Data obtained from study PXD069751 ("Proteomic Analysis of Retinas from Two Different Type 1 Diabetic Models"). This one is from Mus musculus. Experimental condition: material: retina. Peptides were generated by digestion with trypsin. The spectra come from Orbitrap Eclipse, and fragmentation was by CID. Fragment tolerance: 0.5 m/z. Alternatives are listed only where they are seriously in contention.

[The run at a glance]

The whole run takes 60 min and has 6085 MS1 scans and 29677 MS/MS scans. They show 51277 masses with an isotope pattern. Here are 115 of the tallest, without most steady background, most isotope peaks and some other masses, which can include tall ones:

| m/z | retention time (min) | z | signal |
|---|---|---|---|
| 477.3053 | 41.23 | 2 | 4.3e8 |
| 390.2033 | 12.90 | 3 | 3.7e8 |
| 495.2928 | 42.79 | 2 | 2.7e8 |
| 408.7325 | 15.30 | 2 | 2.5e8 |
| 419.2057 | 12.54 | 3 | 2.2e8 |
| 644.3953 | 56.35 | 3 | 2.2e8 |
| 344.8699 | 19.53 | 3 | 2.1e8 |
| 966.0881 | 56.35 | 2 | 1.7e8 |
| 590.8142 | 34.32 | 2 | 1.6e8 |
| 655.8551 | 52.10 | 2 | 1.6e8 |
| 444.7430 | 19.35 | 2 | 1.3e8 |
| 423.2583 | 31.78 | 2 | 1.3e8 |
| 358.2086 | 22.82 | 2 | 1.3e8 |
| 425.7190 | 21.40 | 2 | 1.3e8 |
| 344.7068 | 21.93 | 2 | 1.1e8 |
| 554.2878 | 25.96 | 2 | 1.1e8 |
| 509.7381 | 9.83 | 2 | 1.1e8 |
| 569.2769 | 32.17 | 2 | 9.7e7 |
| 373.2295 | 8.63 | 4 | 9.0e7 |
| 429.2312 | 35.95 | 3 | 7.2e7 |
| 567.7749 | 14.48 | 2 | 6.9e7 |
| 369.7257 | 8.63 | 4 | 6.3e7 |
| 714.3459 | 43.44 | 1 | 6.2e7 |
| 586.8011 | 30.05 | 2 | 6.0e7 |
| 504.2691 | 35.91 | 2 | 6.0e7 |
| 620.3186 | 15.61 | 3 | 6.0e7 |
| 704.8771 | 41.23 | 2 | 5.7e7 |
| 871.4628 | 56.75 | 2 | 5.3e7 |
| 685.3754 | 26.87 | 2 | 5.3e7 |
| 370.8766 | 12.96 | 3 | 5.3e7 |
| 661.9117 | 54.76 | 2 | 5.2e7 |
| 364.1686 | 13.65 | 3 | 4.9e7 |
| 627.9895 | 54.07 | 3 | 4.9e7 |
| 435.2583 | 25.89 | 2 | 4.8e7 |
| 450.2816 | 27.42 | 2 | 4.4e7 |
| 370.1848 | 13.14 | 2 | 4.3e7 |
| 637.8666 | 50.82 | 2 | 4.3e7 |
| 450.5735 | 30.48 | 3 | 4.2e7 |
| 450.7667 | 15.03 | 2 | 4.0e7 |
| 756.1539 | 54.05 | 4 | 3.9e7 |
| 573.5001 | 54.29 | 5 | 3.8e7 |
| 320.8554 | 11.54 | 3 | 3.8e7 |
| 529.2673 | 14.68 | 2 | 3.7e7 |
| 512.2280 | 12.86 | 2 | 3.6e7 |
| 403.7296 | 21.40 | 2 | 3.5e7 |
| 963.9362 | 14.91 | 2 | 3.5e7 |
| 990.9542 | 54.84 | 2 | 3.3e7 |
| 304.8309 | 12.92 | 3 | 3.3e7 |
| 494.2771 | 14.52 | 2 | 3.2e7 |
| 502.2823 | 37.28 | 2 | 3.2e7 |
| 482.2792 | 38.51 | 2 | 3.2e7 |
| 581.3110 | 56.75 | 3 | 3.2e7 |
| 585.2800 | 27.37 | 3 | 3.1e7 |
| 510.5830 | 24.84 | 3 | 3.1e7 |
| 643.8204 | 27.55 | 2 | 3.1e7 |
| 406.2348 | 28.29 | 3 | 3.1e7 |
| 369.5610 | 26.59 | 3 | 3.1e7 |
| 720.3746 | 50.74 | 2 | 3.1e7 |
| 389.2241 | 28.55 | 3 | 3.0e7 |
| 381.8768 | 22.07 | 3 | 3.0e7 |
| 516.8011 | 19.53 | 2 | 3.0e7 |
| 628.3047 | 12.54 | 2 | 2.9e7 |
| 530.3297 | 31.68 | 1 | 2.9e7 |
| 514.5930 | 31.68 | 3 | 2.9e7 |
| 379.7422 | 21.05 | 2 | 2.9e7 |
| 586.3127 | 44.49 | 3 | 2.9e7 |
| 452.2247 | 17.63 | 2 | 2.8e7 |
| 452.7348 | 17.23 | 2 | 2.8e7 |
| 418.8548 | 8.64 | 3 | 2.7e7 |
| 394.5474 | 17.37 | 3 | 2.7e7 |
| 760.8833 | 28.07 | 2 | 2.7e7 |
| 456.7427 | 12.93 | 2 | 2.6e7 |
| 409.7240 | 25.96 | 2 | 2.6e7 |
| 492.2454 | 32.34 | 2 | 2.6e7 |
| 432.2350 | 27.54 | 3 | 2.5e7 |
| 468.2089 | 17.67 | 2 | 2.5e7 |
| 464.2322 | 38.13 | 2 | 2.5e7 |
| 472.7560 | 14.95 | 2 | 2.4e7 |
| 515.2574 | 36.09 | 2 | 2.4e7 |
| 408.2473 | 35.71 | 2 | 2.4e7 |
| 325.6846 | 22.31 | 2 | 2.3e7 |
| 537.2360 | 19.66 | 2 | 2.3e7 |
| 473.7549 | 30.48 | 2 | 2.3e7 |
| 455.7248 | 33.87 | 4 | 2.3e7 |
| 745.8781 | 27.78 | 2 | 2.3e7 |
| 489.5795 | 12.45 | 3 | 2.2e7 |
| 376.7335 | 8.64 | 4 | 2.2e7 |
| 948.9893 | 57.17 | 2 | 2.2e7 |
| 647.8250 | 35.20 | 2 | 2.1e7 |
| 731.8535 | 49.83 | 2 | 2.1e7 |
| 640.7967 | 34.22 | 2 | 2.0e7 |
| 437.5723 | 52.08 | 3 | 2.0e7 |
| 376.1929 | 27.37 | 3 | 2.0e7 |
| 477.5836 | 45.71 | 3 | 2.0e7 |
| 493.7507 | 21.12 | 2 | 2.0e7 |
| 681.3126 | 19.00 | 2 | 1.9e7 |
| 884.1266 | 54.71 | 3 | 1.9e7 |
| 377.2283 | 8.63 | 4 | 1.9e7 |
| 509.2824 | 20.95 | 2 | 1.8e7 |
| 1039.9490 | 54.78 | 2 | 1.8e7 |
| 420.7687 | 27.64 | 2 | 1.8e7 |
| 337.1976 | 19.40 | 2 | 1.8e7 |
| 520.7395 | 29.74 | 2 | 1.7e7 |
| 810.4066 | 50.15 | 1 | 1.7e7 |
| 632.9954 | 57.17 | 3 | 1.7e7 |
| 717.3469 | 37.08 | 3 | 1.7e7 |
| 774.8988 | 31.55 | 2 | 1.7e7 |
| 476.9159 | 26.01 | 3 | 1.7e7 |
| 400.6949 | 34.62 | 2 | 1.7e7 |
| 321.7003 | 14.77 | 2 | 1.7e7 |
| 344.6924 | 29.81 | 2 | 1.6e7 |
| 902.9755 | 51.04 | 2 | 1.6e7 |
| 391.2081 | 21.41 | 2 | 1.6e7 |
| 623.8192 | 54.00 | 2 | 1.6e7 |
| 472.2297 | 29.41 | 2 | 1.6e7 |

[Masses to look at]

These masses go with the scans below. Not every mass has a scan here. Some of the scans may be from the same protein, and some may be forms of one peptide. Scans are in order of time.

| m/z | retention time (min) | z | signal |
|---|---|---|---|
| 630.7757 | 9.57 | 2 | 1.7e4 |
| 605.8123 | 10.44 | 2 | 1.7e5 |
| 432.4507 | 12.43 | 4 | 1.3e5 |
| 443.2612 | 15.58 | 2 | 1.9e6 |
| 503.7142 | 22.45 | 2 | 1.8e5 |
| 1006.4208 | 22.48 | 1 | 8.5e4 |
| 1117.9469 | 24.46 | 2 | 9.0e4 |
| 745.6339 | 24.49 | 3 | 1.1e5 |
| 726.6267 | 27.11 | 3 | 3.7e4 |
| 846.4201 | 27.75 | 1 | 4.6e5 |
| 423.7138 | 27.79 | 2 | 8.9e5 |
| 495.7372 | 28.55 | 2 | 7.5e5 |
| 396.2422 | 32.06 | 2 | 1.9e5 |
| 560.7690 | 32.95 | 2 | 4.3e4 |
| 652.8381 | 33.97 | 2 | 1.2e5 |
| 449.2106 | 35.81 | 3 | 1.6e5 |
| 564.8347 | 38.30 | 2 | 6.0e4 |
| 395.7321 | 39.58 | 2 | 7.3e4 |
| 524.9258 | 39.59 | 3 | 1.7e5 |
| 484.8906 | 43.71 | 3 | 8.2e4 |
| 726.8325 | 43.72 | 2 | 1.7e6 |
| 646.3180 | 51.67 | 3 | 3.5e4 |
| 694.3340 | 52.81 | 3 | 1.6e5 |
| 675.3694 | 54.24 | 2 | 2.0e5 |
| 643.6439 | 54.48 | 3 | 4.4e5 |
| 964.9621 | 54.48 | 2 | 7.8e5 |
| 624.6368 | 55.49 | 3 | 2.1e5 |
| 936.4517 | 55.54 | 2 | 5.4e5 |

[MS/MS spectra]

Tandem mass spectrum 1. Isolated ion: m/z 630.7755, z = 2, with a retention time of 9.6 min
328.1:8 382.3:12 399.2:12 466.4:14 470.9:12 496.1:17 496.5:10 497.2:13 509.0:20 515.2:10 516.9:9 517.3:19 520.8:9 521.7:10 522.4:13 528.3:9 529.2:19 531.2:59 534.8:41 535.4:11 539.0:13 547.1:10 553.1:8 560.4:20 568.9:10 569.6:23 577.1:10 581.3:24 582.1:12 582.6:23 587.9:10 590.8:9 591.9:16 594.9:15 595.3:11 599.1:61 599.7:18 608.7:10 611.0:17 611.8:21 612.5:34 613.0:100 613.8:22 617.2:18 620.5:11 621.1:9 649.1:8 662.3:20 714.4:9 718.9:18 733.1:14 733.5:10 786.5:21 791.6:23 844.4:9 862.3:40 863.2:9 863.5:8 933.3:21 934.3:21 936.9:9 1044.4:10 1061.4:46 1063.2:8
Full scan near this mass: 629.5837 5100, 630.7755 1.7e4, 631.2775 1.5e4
Peptide matches:
* AQQAEADQEDR [high, 99%]
Protein: Alanine--tRNA ligase, mitochondrial (Aars2, Q14CH7)
Explained peaks:
b3: 328.1
b4-NH3: 382.3
b4: 399.2
b5: 528.3
y9^2: 531.2
y4: 547.1
b6-H2O: 581.3
b6: 599.1
y5: 662.3
b7: 714.4
y6: 733.1
y7: 862.3
y7 iso1: 863.2
y8: 933.3
y9: 1061.4

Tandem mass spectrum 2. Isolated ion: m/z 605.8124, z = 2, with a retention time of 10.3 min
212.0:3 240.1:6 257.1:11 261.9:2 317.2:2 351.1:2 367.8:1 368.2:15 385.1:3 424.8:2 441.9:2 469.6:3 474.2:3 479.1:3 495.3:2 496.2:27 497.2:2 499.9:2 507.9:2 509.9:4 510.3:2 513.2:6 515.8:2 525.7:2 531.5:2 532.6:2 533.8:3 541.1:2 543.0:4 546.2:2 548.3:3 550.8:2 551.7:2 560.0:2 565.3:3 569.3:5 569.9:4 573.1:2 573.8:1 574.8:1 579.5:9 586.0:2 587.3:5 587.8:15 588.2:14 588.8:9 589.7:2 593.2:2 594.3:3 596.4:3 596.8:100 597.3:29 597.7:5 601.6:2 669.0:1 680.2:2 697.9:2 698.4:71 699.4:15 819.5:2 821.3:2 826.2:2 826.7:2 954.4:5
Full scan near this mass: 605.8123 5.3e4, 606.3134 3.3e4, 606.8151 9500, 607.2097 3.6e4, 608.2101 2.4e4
Peptide matches:
* QQQQPPGAQTK [fairly high, 90%]
Protein: Cone-rod homeobox protein (Crx, O54751)
Explained peaks:
b2-NH3: 240.1
b2: 257.1
b3-NH3: 368.2
b3: 385.1
b4-NH3: 496.2
b4-NH3 iso1: 497.2
b4: 513.2
b5-NH3: 593.2
precursor-H2O^2: 596.8
y7: 698.4
y7 iso1: 699.4
y9: 954.4

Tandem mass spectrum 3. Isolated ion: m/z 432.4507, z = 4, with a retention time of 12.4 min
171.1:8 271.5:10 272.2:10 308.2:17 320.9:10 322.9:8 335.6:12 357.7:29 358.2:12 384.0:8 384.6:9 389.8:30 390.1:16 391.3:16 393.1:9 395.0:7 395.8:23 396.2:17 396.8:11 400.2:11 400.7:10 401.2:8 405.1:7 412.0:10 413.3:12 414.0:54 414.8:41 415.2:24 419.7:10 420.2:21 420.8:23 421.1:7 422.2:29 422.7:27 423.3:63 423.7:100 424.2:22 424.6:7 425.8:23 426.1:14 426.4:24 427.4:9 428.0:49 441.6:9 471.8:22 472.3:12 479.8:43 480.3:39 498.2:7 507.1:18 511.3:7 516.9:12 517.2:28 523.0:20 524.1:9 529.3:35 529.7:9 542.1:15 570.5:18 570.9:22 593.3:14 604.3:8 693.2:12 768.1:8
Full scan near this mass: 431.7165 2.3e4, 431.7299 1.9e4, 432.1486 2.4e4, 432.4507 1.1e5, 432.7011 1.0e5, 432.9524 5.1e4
Peptide matches:
* C[Carbamidomethyl]EDHQDVEVSQKPR [high, 99%]
Protein: LBH domain containing 1 (Lbhd1, A0A087WPA0)
Explained peaks:
y2: 272.2
b5^2: 335.6
b6^2: 393.1
y3: 400.2
b3: 405.1
y7^2: 422.2
precursor-H2O^4: 428.0
y8^2: 471.8
b8-H2O^2: 498.2
b8^2: 507.1
y4-NH3: 511.3
y9^2: 529.3
b4: 542.1
y10^2: 593.3

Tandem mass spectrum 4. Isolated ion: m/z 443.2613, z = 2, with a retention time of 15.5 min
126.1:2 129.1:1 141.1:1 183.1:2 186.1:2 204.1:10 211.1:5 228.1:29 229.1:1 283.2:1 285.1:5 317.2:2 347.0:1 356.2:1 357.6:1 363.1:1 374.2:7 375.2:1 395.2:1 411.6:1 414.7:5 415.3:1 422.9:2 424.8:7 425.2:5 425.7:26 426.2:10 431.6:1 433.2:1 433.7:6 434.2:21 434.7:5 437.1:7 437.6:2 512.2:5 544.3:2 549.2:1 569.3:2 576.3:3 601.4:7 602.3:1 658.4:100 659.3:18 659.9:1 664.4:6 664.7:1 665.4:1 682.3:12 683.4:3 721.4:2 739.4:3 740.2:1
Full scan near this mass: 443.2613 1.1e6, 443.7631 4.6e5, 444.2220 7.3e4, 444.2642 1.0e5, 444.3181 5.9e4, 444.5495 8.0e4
Peptide matches:
* QVKPAASGK [fairly high, 95%]
Protein: RNA polymerase II-associated protein 1 (Rpap1, Q80TE0)
Explained peaks:
y2: 204.1
b2-NH3: 211.1
b2: 228.1
a4: 425.2
precursor-H2O^2: 434.2
y6-H2O: 512.2
y7: 658.4
y7 iso1: 659.3
b7-H2O: 664.4
b7: 682.3
b7 iso1: 683.4
b8-H2O: 721.4

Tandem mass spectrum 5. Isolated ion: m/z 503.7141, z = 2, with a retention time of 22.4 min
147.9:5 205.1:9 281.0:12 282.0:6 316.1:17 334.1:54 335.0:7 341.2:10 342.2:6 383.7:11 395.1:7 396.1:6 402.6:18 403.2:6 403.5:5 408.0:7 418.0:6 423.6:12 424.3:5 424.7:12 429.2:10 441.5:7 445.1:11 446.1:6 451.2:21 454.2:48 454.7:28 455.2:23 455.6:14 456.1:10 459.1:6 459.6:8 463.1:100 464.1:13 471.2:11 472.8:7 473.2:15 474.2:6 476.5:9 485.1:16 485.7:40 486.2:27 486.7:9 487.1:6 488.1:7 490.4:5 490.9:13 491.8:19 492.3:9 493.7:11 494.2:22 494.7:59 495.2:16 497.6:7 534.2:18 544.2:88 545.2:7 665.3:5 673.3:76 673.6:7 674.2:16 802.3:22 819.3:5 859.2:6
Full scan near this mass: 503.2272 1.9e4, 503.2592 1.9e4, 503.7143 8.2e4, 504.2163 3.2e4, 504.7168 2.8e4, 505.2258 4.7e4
Peptide matches:
* ETELAEEGE [high, 99%]
Protein: Band 4.1-like protein 2 (Epb41l2, O70318)
Explained peaks:
y1: 147.9
y2: 205.1
y3-H2O: 316.1
y3: 334.1
y4-H2O: 445.1
y4: 463.1
y4 iso1: 464.1
b4: 473.2
b4 iso1: 474.2
precursor-H2O^2: 494.7
y5: 534.2
b5: 544.2
b5 iso1: 545.2
b6: 673.3
b7: 802.3

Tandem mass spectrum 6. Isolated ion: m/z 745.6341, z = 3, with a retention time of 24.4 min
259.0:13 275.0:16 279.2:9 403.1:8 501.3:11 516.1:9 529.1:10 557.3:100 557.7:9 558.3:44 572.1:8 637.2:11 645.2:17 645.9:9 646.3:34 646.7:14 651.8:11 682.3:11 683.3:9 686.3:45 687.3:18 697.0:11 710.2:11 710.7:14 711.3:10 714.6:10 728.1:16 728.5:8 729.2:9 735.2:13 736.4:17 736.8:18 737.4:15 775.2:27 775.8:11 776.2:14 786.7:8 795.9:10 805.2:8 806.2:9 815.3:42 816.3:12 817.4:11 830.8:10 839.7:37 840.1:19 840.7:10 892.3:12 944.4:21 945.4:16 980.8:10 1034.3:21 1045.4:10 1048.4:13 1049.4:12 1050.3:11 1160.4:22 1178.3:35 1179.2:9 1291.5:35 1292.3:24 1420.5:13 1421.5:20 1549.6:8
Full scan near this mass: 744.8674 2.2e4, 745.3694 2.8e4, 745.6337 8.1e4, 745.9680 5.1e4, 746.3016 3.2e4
Peptide matches:
* EEQEEC[Carbamidomethyl]DEELEEEPGQGAK [high, 99%]
Protein: Band 4.1-like protein 2 (Epb41l2, O70318)
Explained peaks:
b2: 259.0
y3: 275.0
y6^2: 279.2
y4 or b6^2: 403.1
b4: 516.1
y6: 557.3
b10-H2O^2: 637.2
b5: 645.2
b10^2: 646.3
y7: 686.3
y7 iso1: 687.3
b11^2: 710.7
b12^2: 775.2
y14^2: 795.9
b6: 805.2
y8: 815.3
y8 iso1: 816.3
b13-H2O^2: 830.8
b13^2: 839.7
y9: 944.4
y9 iso1: 945.4
b16^2: 980.8
b9-H2O: 1160.4
b9: 1178.3
b9 iso1: 1179.2
b10: 1291.5
b10 iso1: 1292.3
b11: 1420.5
b12: 1549.6

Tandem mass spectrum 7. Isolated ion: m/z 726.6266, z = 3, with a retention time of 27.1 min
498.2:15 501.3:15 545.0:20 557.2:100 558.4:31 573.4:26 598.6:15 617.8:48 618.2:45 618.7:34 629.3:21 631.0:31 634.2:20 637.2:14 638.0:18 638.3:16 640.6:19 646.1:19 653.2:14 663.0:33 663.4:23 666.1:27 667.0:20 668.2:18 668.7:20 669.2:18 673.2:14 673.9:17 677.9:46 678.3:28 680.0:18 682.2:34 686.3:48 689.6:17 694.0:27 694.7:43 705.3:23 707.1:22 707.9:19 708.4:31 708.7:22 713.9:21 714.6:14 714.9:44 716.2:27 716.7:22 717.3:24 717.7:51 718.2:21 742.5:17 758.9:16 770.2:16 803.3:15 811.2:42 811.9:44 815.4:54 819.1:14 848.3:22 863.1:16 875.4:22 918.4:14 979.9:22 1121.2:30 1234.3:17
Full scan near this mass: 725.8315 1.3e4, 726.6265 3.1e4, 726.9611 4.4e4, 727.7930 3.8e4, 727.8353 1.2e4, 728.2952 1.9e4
Compared with scan 6, the neutral mass is about 57.02 Da lighter. Recurring here: that scan's y6, y7 and y8. Shifted by that mass, divided by the ion's charge: that scan's b9 to 1121.2, b10 to 1234.3, b10^2 to 617.8, b11^2 to 682.2, b13^2 to 811.2.
Peptide matches:
* EEQEECDEELEEEPGQGAK [fairly high, 90%]
Protein: Band 4.1-like protein 2 (Epb41l2, O70318)
Explained peaks:
b4-H2O: 498.2
y6: 557.2
y6 iso1: 558.4
b10^2: 617.8
b11^2: 682.2
y7: 686.3
y13^2: 716.2
b13^2: 811.2
y8: 815.4
b7: 863.1
b9: 1121.2
b10: 1234.3

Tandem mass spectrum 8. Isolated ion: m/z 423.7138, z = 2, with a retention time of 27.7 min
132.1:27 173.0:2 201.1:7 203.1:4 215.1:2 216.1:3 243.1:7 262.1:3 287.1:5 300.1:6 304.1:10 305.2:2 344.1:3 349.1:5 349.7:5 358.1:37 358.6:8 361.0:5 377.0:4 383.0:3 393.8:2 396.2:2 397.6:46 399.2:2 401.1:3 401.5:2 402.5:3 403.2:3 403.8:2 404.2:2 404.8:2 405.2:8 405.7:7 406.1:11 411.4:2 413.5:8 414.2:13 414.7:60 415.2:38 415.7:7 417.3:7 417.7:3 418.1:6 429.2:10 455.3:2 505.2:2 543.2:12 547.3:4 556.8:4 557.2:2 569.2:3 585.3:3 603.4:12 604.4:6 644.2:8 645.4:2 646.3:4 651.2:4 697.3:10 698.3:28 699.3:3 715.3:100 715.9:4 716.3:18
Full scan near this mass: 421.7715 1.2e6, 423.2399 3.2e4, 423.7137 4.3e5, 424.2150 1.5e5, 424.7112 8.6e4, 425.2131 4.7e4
Peptide matches:
* AEVENTAL [high, 99%]
Protein: Retinaldehyde-binding protein 1 (Rlbp1, Q9Z275)
Explained peaks:
y1: 132.1
a2: 173.0
b2: 201.1
y2: 203.1
b3: 300.1
y3: 304.1
precursor-H2O^2: 414.7
b4: 429.2
b5: 543.2
y5: 547.3
b6: 644.2
b6 iso1: 645.4
y6: 646.3
b7-H2O: 697.3
b7-NH3: 698.3
b7-NH3 iso1: 699.3
b7: 715.3

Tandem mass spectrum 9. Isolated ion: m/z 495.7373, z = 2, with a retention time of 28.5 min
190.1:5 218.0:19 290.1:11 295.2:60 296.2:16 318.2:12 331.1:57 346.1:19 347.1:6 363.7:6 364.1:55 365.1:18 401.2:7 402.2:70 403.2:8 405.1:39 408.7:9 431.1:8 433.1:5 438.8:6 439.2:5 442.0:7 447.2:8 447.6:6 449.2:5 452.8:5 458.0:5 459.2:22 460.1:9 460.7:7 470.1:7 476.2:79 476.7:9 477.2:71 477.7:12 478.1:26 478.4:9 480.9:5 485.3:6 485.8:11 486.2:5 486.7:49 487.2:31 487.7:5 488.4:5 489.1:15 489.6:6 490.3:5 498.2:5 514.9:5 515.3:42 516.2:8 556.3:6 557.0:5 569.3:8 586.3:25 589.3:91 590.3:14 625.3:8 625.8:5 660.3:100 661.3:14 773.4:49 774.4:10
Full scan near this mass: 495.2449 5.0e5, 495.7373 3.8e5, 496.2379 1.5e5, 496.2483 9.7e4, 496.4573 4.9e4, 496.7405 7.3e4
Peptide matches:
* NCLALADDR [high, 99%]
Protein: Core histone macro-H2A.1 (Macroh2a1, Q9QZQ8)
Explained peaks:
a2: 190.1
b2: 218.0
y2: 290.1
y5^2: 295.2
b3: 331.1
b4: 402.2
b4 iso1: 403.2
y3: 405.1
y8^2: 438.8
y4-NH3: 459.2
y4-NH3 iso1: 460.1
y4: 476.2
precursor-H2O^2: 486.7
b5-NH3: 498.2
b5: 515.3
b5 iso1: 516.2
b6-NH3: 569.3
b6: 586.3
y5: 589.3
y5 iso1: 590.3
y6: 660.3
y6 iso1: 661.3
y7: 773.4
y7 iso1: 774.4

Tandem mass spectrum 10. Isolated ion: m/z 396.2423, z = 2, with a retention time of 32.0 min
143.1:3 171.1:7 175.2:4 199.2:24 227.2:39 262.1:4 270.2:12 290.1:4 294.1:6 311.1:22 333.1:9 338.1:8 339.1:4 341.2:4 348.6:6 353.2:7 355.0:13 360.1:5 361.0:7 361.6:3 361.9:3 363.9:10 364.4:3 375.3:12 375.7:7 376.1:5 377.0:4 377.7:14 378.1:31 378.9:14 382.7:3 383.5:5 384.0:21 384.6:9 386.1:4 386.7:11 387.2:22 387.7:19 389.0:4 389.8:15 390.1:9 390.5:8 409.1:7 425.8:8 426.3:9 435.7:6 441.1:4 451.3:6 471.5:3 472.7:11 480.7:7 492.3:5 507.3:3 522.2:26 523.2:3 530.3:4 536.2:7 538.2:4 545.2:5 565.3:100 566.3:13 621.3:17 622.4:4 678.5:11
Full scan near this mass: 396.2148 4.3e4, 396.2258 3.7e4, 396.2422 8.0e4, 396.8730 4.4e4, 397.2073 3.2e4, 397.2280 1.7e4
Peptide matches:
* LLGVFSR [fairly high, 90%]
Protein: CUB and Sushi multiple domains 2 (Csmd2, V9GX34)
Explained peaks:
y1: 175.2
a2: 199.2
b2: 227.2
y2: 262.1
precursor-H2O^2: 387.2
y3: 409.1
b5: 530.3
y5: 565.3
y5 iso1: 566.3
y6: 678.5

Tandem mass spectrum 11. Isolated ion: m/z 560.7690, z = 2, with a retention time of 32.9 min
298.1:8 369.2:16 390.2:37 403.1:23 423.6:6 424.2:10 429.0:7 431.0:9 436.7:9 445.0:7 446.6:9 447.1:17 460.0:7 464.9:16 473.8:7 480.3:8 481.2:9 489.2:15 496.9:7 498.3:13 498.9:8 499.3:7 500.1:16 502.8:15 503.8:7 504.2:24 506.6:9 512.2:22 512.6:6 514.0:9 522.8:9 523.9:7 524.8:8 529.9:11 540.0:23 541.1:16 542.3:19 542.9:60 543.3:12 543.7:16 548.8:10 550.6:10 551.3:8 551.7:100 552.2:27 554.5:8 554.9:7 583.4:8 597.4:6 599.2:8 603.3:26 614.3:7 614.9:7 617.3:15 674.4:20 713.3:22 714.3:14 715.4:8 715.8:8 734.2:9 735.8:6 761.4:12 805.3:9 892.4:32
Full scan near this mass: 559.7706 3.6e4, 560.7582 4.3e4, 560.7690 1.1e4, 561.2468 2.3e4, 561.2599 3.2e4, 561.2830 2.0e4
Peptide matches:
* LDDCGLTEVR [high, 98%]
Protein: Ribonuclease inhibitor (Rnh1, Q91VI7)
Explained peaks:
y3: 403.1
b4-H2O: 429.0
b4: 447.1
y4: 504.2
precursor-H2O^2: 551.7
b6-H2O: 599.2
b6 or y5: 617.3
y6: 674.4
y8: 892.4

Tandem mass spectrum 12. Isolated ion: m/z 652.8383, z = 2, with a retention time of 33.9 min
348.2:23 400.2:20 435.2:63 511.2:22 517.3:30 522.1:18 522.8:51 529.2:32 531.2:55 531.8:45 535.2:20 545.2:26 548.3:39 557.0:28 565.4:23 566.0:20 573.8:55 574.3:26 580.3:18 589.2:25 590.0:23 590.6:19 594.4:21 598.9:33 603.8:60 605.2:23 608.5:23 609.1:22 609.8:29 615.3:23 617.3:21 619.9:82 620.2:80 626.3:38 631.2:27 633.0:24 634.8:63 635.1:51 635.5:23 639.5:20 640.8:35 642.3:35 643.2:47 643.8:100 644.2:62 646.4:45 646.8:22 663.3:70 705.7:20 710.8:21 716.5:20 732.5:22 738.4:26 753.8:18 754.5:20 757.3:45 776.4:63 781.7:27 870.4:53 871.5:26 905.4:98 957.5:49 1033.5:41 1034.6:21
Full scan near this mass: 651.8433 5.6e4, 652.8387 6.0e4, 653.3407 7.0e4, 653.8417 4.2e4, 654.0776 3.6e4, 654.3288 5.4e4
Peptide matches:
* ASLQELDLSSNK [high, 99%]
Protein: Ribonuclease inhibitor (Rnh1, Q91VI7)
Explained peaks:
y3: 348.2
b4: 400.2
y4: 435.2
b5-H2O: 511.2
y9^2: 517.3
b5: 529.2
y5: 548.3
y10^2: 573.8
y11^2: 617.3
b6: 642.3
precursor-H2O^2: 643.8
y6: 663.3
b7: 757.3
y7: 776.4
b8: 870.4
b8 iso1: 871.5
y8: 905.4
b9: 957.5
y9: 1033.5
y9 iso1: 1034.6

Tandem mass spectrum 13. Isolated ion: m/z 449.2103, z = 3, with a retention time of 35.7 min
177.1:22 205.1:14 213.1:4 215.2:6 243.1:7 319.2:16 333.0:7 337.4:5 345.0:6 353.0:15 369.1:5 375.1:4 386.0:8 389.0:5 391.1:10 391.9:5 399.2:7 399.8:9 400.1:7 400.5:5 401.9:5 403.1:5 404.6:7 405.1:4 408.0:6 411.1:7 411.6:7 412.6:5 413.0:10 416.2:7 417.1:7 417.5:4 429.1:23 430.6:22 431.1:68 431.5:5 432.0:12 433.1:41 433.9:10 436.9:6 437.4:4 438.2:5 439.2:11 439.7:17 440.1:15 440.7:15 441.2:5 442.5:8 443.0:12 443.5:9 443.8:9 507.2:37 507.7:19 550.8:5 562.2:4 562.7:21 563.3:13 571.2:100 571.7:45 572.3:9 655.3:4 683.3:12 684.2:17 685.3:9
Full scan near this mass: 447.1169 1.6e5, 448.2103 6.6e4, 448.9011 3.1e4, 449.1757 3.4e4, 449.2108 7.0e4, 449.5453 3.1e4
Peptide matches: not identified

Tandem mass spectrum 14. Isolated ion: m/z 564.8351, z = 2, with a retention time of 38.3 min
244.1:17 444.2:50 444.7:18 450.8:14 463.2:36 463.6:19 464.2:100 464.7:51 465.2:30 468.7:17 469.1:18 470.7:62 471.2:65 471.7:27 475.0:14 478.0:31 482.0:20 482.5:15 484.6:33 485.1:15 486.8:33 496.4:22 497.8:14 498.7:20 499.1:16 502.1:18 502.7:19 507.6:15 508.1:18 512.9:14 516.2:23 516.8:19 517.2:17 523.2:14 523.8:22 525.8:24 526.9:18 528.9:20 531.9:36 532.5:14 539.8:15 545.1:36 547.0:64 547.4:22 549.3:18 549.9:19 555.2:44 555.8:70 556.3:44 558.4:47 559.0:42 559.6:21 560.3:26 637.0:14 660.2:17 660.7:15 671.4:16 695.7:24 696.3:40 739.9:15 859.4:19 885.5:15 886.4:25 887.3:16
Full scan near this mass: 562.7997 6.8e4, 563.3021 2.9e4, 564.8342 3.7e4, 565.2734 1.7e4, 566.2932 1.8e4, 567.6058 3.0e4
Peptide matches:
* VGLTSISNLPK [high, 99%]
Protein: Acidic leucine-rich nuclear phosphoprotein 32 family member A (Anp32a, O35381)
Explained peaks:
y2: 244.1
y4: 471.2
y9^2: 486.8
precursor-H2O^2: 555.8
y5: 558.4
y6: 671.4
y8: 859.4
b9: 885.5

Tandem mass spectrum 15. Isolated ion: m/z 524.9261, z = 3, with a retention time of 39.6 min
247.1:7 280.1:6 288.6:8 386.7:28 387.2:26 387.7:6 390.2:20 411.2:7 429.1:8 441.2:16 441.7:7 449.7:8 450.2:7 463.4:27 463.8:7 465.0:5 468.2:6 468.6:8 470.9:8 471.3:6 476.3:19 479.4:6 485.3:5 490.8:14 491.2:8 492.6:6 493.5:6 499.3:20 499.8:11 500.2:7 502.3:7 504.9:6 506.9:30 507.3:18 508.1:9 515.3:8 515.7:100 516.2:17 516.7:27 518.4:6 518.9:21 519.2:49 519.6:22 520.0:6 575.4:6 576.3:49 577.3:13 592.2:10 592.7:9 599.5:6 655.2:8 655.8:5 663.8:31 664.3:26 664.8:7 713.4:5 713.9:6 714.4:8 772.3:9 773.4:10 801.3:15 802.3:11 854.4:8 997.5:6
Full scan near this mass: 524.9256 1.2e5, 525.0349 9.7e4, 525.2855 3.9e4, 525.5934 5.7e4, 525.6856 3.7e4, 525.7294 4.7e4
Peptide matches:
* FVIHCNSPVWGADK [high, 99%]
Protein: Core histone macro-H2A.1 (Macroh2a1, Q9QZQ8)
Explained peaks:
b2: 247.1
y7^2: 386.7
y4: 390.2
b8^2: 449.7
b9^2: 499.3
precursor-H2O^3: 519.2
y5: 576.3
y5 iso1: 577.3
b10^2: 592.2
y12^2: 663.8
y13^2: 713.4
b6: 714.4
y7: 772.3
b7: 801.3
b9: 997.5

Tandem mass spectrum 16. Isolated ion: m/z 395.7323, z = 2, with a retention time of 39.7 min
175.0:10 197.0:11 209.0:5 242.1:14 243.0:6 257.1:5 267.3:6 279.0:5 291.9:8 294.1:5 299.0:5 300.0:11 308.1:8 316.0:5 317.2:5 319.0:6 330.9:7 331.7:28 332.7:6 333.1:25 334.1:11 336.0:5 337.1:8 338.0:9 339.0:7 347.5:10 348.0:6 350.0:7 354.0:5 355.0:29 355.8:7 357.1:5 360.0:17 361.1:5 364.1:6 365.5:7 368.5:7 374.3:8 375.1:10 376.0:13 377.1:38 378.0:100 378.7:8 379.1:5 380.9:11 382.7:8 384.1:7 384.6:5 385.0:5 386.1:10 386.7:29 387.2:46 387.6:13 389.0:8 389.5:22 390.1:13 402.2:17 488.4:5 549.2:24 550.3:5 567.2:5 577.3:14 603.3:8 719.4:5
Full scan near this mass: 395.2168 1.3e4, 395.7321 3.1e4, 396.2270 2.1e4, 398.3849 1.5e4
Peptide matches:
* AGLFNLR [medium, 70%]
* QIGLGFR [very low, 25%]
The fragments do not clearly separate these candidates.
Protein: Thimet oligopeptidase (Thop1, Q8C1A5), if the peptide is right
Explained peaks (top candidate):
y1: 175.0
b3: 242.1
y5^2: 331.7
precursor-H2O^2: 386.7
y3: 402.2
y4: 549.2
y4 iso1: 550.3
y6: 719.4

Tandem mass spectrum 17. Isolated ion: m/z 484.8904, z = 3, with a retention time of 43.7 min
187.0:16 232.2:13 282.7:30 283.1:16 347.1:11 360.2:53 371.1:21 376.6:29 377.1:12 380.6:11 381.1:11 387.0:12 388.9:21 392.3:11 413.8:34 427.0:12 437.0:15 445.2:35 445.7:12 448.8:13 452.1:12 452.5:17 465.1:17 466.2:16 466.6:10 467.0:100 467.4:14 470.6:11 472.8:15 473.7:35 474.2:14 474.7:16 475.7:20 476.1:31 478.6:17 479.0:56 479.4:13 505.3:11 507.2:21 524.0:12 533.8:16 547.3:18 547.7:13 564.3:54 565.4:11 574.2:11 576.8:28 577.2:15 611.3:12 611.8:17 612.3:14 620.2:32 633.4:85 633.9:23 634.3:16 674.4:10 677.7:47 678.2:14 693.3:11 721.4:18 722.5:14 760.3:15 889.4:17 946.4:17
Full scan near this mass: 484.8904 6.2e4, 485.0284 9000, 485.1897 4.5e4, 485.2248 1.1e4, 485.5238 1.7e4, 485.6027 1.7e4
Peptide matches:
* MVVWDEEGFQGR [high, 99%]
Protein: Beta-crystallin A4 (Cryba4, Q9JJV0)
Explained peaks:
y2: 232.2
y5^2: 282.7
y6^2: 347.1
y3: 360.2
b6^2: 380.6
b7^2: 445.2
b8^2: 473.7
precursor-H2O^3: 479.0
y4: 507.2
b9^2 or y5-NH3: 547.3
y5: 564.3
y5 iso1: 565.4
b10^2: 611.3
y10^2: 612.3
y6: 693.3
b6: 760.3
b7: 889.4
b8: 946.4

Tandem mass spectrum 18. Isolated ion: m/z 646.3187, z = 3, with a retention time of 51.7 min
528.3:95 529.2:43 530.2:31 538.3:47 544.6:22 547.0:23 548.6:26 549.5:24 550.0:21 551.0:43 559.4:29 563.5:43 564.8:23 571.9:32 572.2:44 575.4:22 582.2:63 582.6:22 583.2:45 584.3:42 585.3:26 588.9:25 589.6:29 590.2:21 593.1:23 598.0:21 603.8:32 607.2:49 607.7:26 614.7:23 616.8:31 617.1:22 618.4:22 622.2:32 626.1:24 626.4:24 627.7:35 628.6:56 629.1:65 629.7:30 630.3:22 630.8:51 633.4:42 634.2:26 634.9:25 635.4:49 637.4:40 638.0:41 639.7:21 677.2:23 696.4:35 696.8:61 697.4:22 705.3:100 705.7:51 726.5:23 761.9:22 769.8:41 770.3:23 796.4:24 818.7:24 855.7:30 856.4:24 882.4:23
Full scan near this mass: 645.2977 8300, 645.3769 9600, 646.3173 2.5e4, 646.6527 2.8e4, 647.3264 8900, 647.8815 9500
Peptide matches:
* GVEIEGPLSAQTNWDIAH [low, 40%]
Protein: Proteasome subunit beta type-4 (Psmb4, P99026), if the peptide is right
Explained peaks:
b5 or y9^2: 528.3
y10^2: 571.9
y11^2: 628.6
y12^2: 677.2
y13^2: 705.3
y14^2: 769.8
y7: 856.4

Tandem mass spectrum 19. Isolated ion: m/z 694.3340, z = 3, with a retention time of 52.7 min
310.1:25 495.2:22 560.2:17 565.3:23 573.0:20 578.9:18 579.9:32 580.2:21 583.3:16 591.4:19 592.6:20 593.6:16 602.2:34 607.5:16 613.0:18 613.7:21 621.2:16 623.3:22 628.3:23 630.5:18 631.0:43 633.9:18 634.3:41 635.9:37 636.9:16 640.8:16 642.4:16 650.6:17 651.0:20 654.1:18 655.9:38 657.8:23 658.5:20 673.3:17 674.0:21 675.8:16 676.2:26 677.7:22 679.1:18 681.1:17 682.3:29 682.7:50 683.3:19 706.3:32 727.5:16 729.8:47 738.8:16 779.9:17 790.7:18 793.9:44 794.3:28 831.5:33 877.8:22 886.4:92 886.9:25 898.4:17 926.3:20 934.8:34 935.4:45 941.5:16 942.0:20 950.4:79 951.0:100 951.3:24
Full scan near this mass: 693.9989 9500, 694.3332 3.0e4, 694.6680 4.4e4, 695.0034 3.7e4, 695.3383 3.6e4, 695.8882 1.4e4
Peptide matches:
* VLSGAWVGFEHAGFQGQQY [high, 99%]
Protein: Beta-crystallin A4 (Cryba4, Q9JJV0)
Explained peaks:
y2: 310.1
y4: 495.2
y10^2 or b11-H2O^2: 583.3
b11^2: 592.6
y5: 623.3
b14^2: 729.8
b15^2: 793.9
b17^2: 886.4
y8: 898.4
y17^2: 935.4
b18^2: 951.0

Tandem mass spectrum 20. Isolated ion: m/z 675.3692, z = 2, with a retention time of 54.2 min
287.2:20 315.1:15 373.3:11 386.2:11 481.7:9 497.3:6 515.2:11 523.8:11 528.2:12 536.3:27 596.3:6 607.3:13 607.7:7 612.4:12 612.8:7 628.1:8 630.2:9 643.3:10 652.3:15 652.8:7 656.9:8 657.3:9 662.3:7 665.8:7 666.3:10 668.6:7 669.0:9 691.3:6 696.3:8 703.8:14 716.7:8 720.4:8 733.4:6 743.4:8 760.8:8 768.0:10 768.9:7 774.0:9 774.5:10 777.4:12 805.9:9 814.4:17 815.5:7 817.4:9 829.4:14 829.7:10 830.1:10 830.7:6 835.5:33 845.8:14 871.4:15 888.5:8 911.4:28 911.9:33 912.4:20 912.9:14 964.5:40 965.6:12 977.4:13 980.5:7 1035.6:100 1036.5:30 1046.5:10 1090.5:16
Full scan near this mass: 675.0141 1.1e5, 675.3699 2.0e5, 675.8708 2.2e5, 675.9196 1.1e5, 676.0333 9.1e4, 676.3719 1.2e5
Peptide matches:
* EIDAKYQEILK [very low, 30%]
Protein: Inhibitor of growth protein 1 (Ing1, Q9QXV3), if the peptide is right
Explained peaks:
y3: 373.3
y5-H2O: 612.4
y5: 630.2
precursor-H2O^2: 666.3
b6: 720.4
b8: 977.4
b9: 1090.5

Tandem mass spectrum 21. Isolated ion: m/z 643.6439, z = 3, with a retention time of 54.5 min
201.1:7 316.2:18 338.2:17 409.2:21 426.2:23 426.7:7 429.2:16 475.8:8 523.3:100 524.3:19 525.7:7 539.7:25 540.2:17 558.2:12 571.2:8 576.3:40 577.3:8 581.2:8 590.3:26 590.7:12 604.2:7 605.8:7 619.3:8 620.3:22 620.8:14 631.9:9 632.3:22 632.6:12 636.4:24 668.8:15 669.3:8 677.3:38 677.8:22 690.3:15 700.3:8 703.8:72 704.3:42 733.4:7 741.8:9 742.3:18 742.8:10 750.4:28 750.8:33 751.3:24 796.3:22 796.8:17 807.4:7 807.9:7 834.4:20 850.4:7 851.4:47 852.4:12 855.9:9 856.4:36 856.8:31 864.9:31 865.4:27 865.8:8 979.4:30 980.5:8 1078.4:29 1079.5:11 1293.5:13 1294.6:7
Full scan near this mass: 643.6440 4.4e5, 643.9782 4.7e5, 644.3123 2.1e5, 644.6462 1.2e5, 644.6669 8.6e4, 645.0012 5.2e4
Peptide matches:
* SLDLFNC[Carbamidomethyl]EVTNLNAYR [high, 99%]
Protein: Acidic leucine-rich nuclear phosphoprotein 32 family member A (Anp32a, O35381)
Explained peaks:
b2: 201.1
b3: 316.2
y2: 338.2
y3: 409.2
b4: 429.2
y8^2: 475.8
y4: 523.3
y4 iso1: 524.3
b9^2: 539.7
b5-H2O: 558.2
b5: 576.3
b5 iso1: 577.3
b10-H2O^2: 581.2
b10^2: 590.3
y5-NH3: 619.3
y10^2: 620.3
y5: 636.4
y11^2: 677.3
b6: 690.3
b12^2: 703.8
y6-NH3: 733.4
y12-H2O^2: 741.8
y6: 750.4
y12^2: 750.8
b14^2: 796.3
y13^2: 807.4
y7-NH3: 834.4
b7: 850.4
y7: 851.4
y7 iso1: 852.4
y14-H2O^2: 855.9
y14^2: 864.9
b8: 979.4
b8 iso1: 980.5
b9: 1078.4
b9 iso1: 1079.5
b11: 1293.5
b11 iso1: 1294.6

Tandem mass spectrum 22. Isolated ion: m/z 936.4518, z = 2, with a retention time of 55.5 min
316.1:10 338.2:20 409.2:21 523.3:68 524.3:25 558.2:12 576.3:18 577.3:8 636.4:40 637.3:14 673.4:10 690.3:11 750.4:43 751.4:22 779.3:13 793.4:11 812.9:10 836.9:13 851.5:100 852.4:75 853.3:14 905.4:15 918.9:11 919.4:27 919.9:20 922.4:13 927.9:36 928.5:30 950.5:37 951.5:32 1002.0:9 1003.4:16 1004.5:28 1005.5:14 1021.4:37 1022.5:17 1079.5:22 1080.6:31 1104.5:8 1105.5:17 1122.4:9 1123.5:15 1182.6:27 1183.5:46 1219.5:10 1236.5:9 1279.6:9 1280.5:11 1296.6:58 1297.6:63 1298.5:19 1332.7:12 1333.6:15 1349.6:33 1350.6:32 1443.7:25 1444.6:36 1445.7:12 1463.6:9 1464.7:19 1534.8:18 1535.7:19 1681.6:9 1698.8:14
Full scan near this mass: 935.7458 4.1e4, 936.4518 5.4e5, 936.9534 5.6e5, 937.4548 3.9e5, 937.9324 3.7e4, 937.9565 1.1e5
Compared with scan 21, this peptide measures about 57.02 Da lighter. The peaks in common include scan 21's b5, b6, y2, y3, y4, y5, y6 and y7. Shifted by that mass, divided by the ion's charge: that scan's b7 to 793.4, b8 to 922.4, b9 to 1021.4, b11 to 1236.5, y13^2 to 779.3.
Peptide matches:
* SLDLFNCEVTNLNAYR [high, 99%]
Protein: Acidic leucine-rich nuclear phosphoprotein 32 family member A (Anp32a, O35381)
Explained peaks:
b3: 316.1
y2: 338.2
y3: 409.2
y4: 523.3
y4 iso1: 524.3
b5-H2O: 558.2
b5: 576.3
b5 iso1: 577.3
y5: 636.4
y5 iso1: 637.3
b6-NH3: 673.4
b6: 690.3
y6: 750.4
y6 iso1: 751.4
y13^2: 779.3
b7: 793.4
y7: 851.5
b8-NH3: 905.4
b8: 922.4
y8: 950.5
b9-H2O: 1003.4
b9-NH3: 1004.5
b9-NH3 iso1: 1005.5
b9: 1021.4
b9 iso1: 1022.5
y9: 1079.5
b10-H2O: 1104.5
b10-NH3: 1105.5
b10: 1122.4
y10: 1182.6
b11-NH3: 1219.5
b11: 1236.5
y11-NH3: 1279.6
y11: 1296.6
b12-NH3: 1332.7
b12: 1349.6
b12 iso1: 1350.6
y12: 1443.7
b13: 1463.6
b14: 1534.8
b14 iso1: 1535.7

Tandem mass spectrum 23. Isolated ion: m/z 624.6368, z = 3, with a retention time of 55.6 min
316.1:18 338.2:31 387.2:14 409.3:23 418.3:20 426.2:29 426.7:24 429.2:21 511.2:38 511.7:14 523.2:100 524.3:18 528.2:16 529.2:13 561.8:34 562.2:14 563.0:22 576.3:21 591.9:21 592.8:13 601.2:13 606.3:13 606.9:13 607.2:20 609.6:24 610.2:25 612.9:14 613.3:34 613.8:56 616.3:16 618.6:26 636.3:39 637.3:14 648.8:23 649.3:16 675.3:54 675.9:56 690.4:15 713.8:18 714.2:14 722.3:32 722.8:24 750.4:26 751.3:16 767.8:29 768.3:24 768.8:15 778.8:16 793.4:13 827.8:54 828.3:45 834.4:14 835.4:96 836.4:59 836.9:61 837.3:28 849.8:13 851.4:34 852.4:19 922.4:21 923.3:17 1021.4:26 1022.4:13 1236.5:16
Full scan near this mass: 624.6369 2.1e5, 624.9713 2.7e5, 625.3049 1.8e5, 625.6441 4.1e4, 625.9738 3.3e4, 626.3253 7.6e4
Same neutral mass as scan 22, in a different charge state and at about the same time. The peaks in common include scan 22's b9, b11, y2, y3, y4, y5, y6 and y7.
Peptide matches:
* SLDLFNCEVTNLNAYR [high, 99%]
Protein: Acidic leucine-rich nuclear phosphoprotein 32 family member A (Anp32a, O35381)
Explained peaks:
b3: 316.1
y2: 338.2
y3: 409.3
y7^2: 426.2
b4: 429.2
b9^2: 511.2
y4: 523.2
y4 iso1: 524.3
b10^2: 561.8
b5: 576.3
y10^2: 591.9
y5: 636.3
y5 iso1: 637.3
y11^2: 648.8
b12^2: 675.3
b6: 690.4
y12^2: 722.3
y6: 750.4
y6 iso1: 751.3
b14^2: 767.8
y13^2: 778.8
b7: 793.4
y7: 851.4
y7 iso1: 852.4
b8: 922.4
b9: 1021.4
b9 iso1: 1022.4
b11: 1236.5

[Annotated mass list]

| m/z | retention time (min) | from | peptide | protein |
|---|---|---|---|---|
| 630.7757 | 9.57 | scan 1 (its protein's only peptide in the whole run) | AQQAEADQEDR | Aars2 (rests on one peptide) |
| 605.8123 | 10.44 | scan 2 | QQQQPPGAQTK | Crx |
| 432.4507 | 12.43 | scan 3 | C[Carbamidomethyl]EDHQDVEVSQKPR | Lbhd1 |
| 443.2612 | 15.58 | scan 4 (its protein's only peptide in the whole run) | QVKPAASGK | Rpap1 (rests on one peptide) |
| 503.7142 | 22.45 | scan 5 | ETELAEEGE | Epb41l2 |
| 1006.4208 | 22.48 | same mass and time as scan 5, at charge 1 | ETELAEEGE | Epb41l2 |
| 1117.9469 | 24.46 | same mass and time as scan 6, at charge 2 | EEQEEC[Carbamidomethyl]DEELEEEPGQGAK | Epb41l2 |
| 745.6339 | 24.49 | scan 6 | EEQEEC[Carbamidomethyl]DEELEEEPGQGAK | Epb41l2 |
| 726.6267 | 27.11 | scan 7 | EEQEECDEELEEEPGQGAK | Epb41l2 |
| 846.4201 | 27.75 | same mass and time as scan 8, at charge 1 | AEVENTAL | Rlbp1 |
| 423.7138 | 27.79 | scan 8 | AEVENTAL | Rlbp1 |
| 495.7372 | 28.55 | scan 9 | NCLALADDR | Macroh2a1 |
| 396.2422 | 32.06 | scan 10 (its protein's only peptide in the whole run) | LLGVFSR | Csmd2 (rests on one peptide) |
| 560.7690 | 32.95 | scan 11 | LDDCGLTEVR | Rnh1 |
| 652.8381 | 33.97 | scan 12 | ASLQELDLSSNK | Rnh1 |
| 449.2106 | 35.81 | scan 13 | unassigned | - |
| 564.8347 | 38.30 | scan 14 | VGLTSISNLPK | Anp32a |
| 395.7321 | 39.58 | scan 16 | AGLFNLR (uncertain) | Thop1, if the peptide is right |
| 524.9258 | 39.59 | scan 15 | FVIHCNSPVWGADK | Macroh2a1 |
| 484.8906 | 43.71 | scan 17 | MVVWDEEGFQGR | Cryba4 |
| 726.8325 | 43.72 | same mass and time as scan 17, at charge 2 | MVVWDEEGFQGR | Cryba4 |
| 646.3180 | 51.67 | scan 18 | GVEIEGPLSAQTNWDIAH (only a guess) | Psmb4, if the peptide is right |
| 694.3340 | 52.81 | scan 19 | VLSGAWVGFEHAGFQGQQY | Cryba4 |
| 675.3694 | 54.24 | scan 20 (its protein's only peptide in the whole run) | EIDAKYQEILK (only a guess) | Ing1, if the peptide is right (rests on one peptide) |
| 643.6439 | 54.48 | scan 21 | SLDLFNC[Carbamidomethyl]EVTNLNAYR | Anp32a |
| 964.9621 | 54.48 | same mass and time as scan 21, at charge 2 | SLDLFNC[Carbamidomethyl]EVTNLNAYR | Anp32a |
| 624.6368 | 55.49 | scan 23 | SLDLFNCEVTNLNAYR | Anp32a |
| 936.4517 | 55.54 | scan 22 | SLDLFNCEVTNLNAYR | Anp32a |

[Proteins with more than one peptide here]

- Scans 5, 6 and 7: 2 peptides of Band 4.1-like protein 2 (Epb41l2, O70318). These scans cover residues 751-769 and 979-987 of its 988 residues.
- Scans 9 and 15: 2 peptides of Core histone macro-H2A.1 (Macroh2a1, Q9QZQ8). These scans cover residues 269-282 and 293-301 of its 369 residues.
- Scans 11 and 12: 2 peptides of Ribonuclease inhibitor (Rnh1, Q91VI7). These scans cover residues 30-39 and 222-233 of its 456 residues.
- Scans 14, 21, 22 and 23: 2 peptides of Acidic leucine-rich nuclear phosphoprotein 32 family member A (Anp32a, O35381). These scans cover residues 52-62 and 117-132 of its 247 residues.
- Scans 17 and 19: 2 peptides of Beta-crystallin A4 (Cryba4, Q9JJV0). These scans cover residues 14-25 and 49-67 of its 196 residues.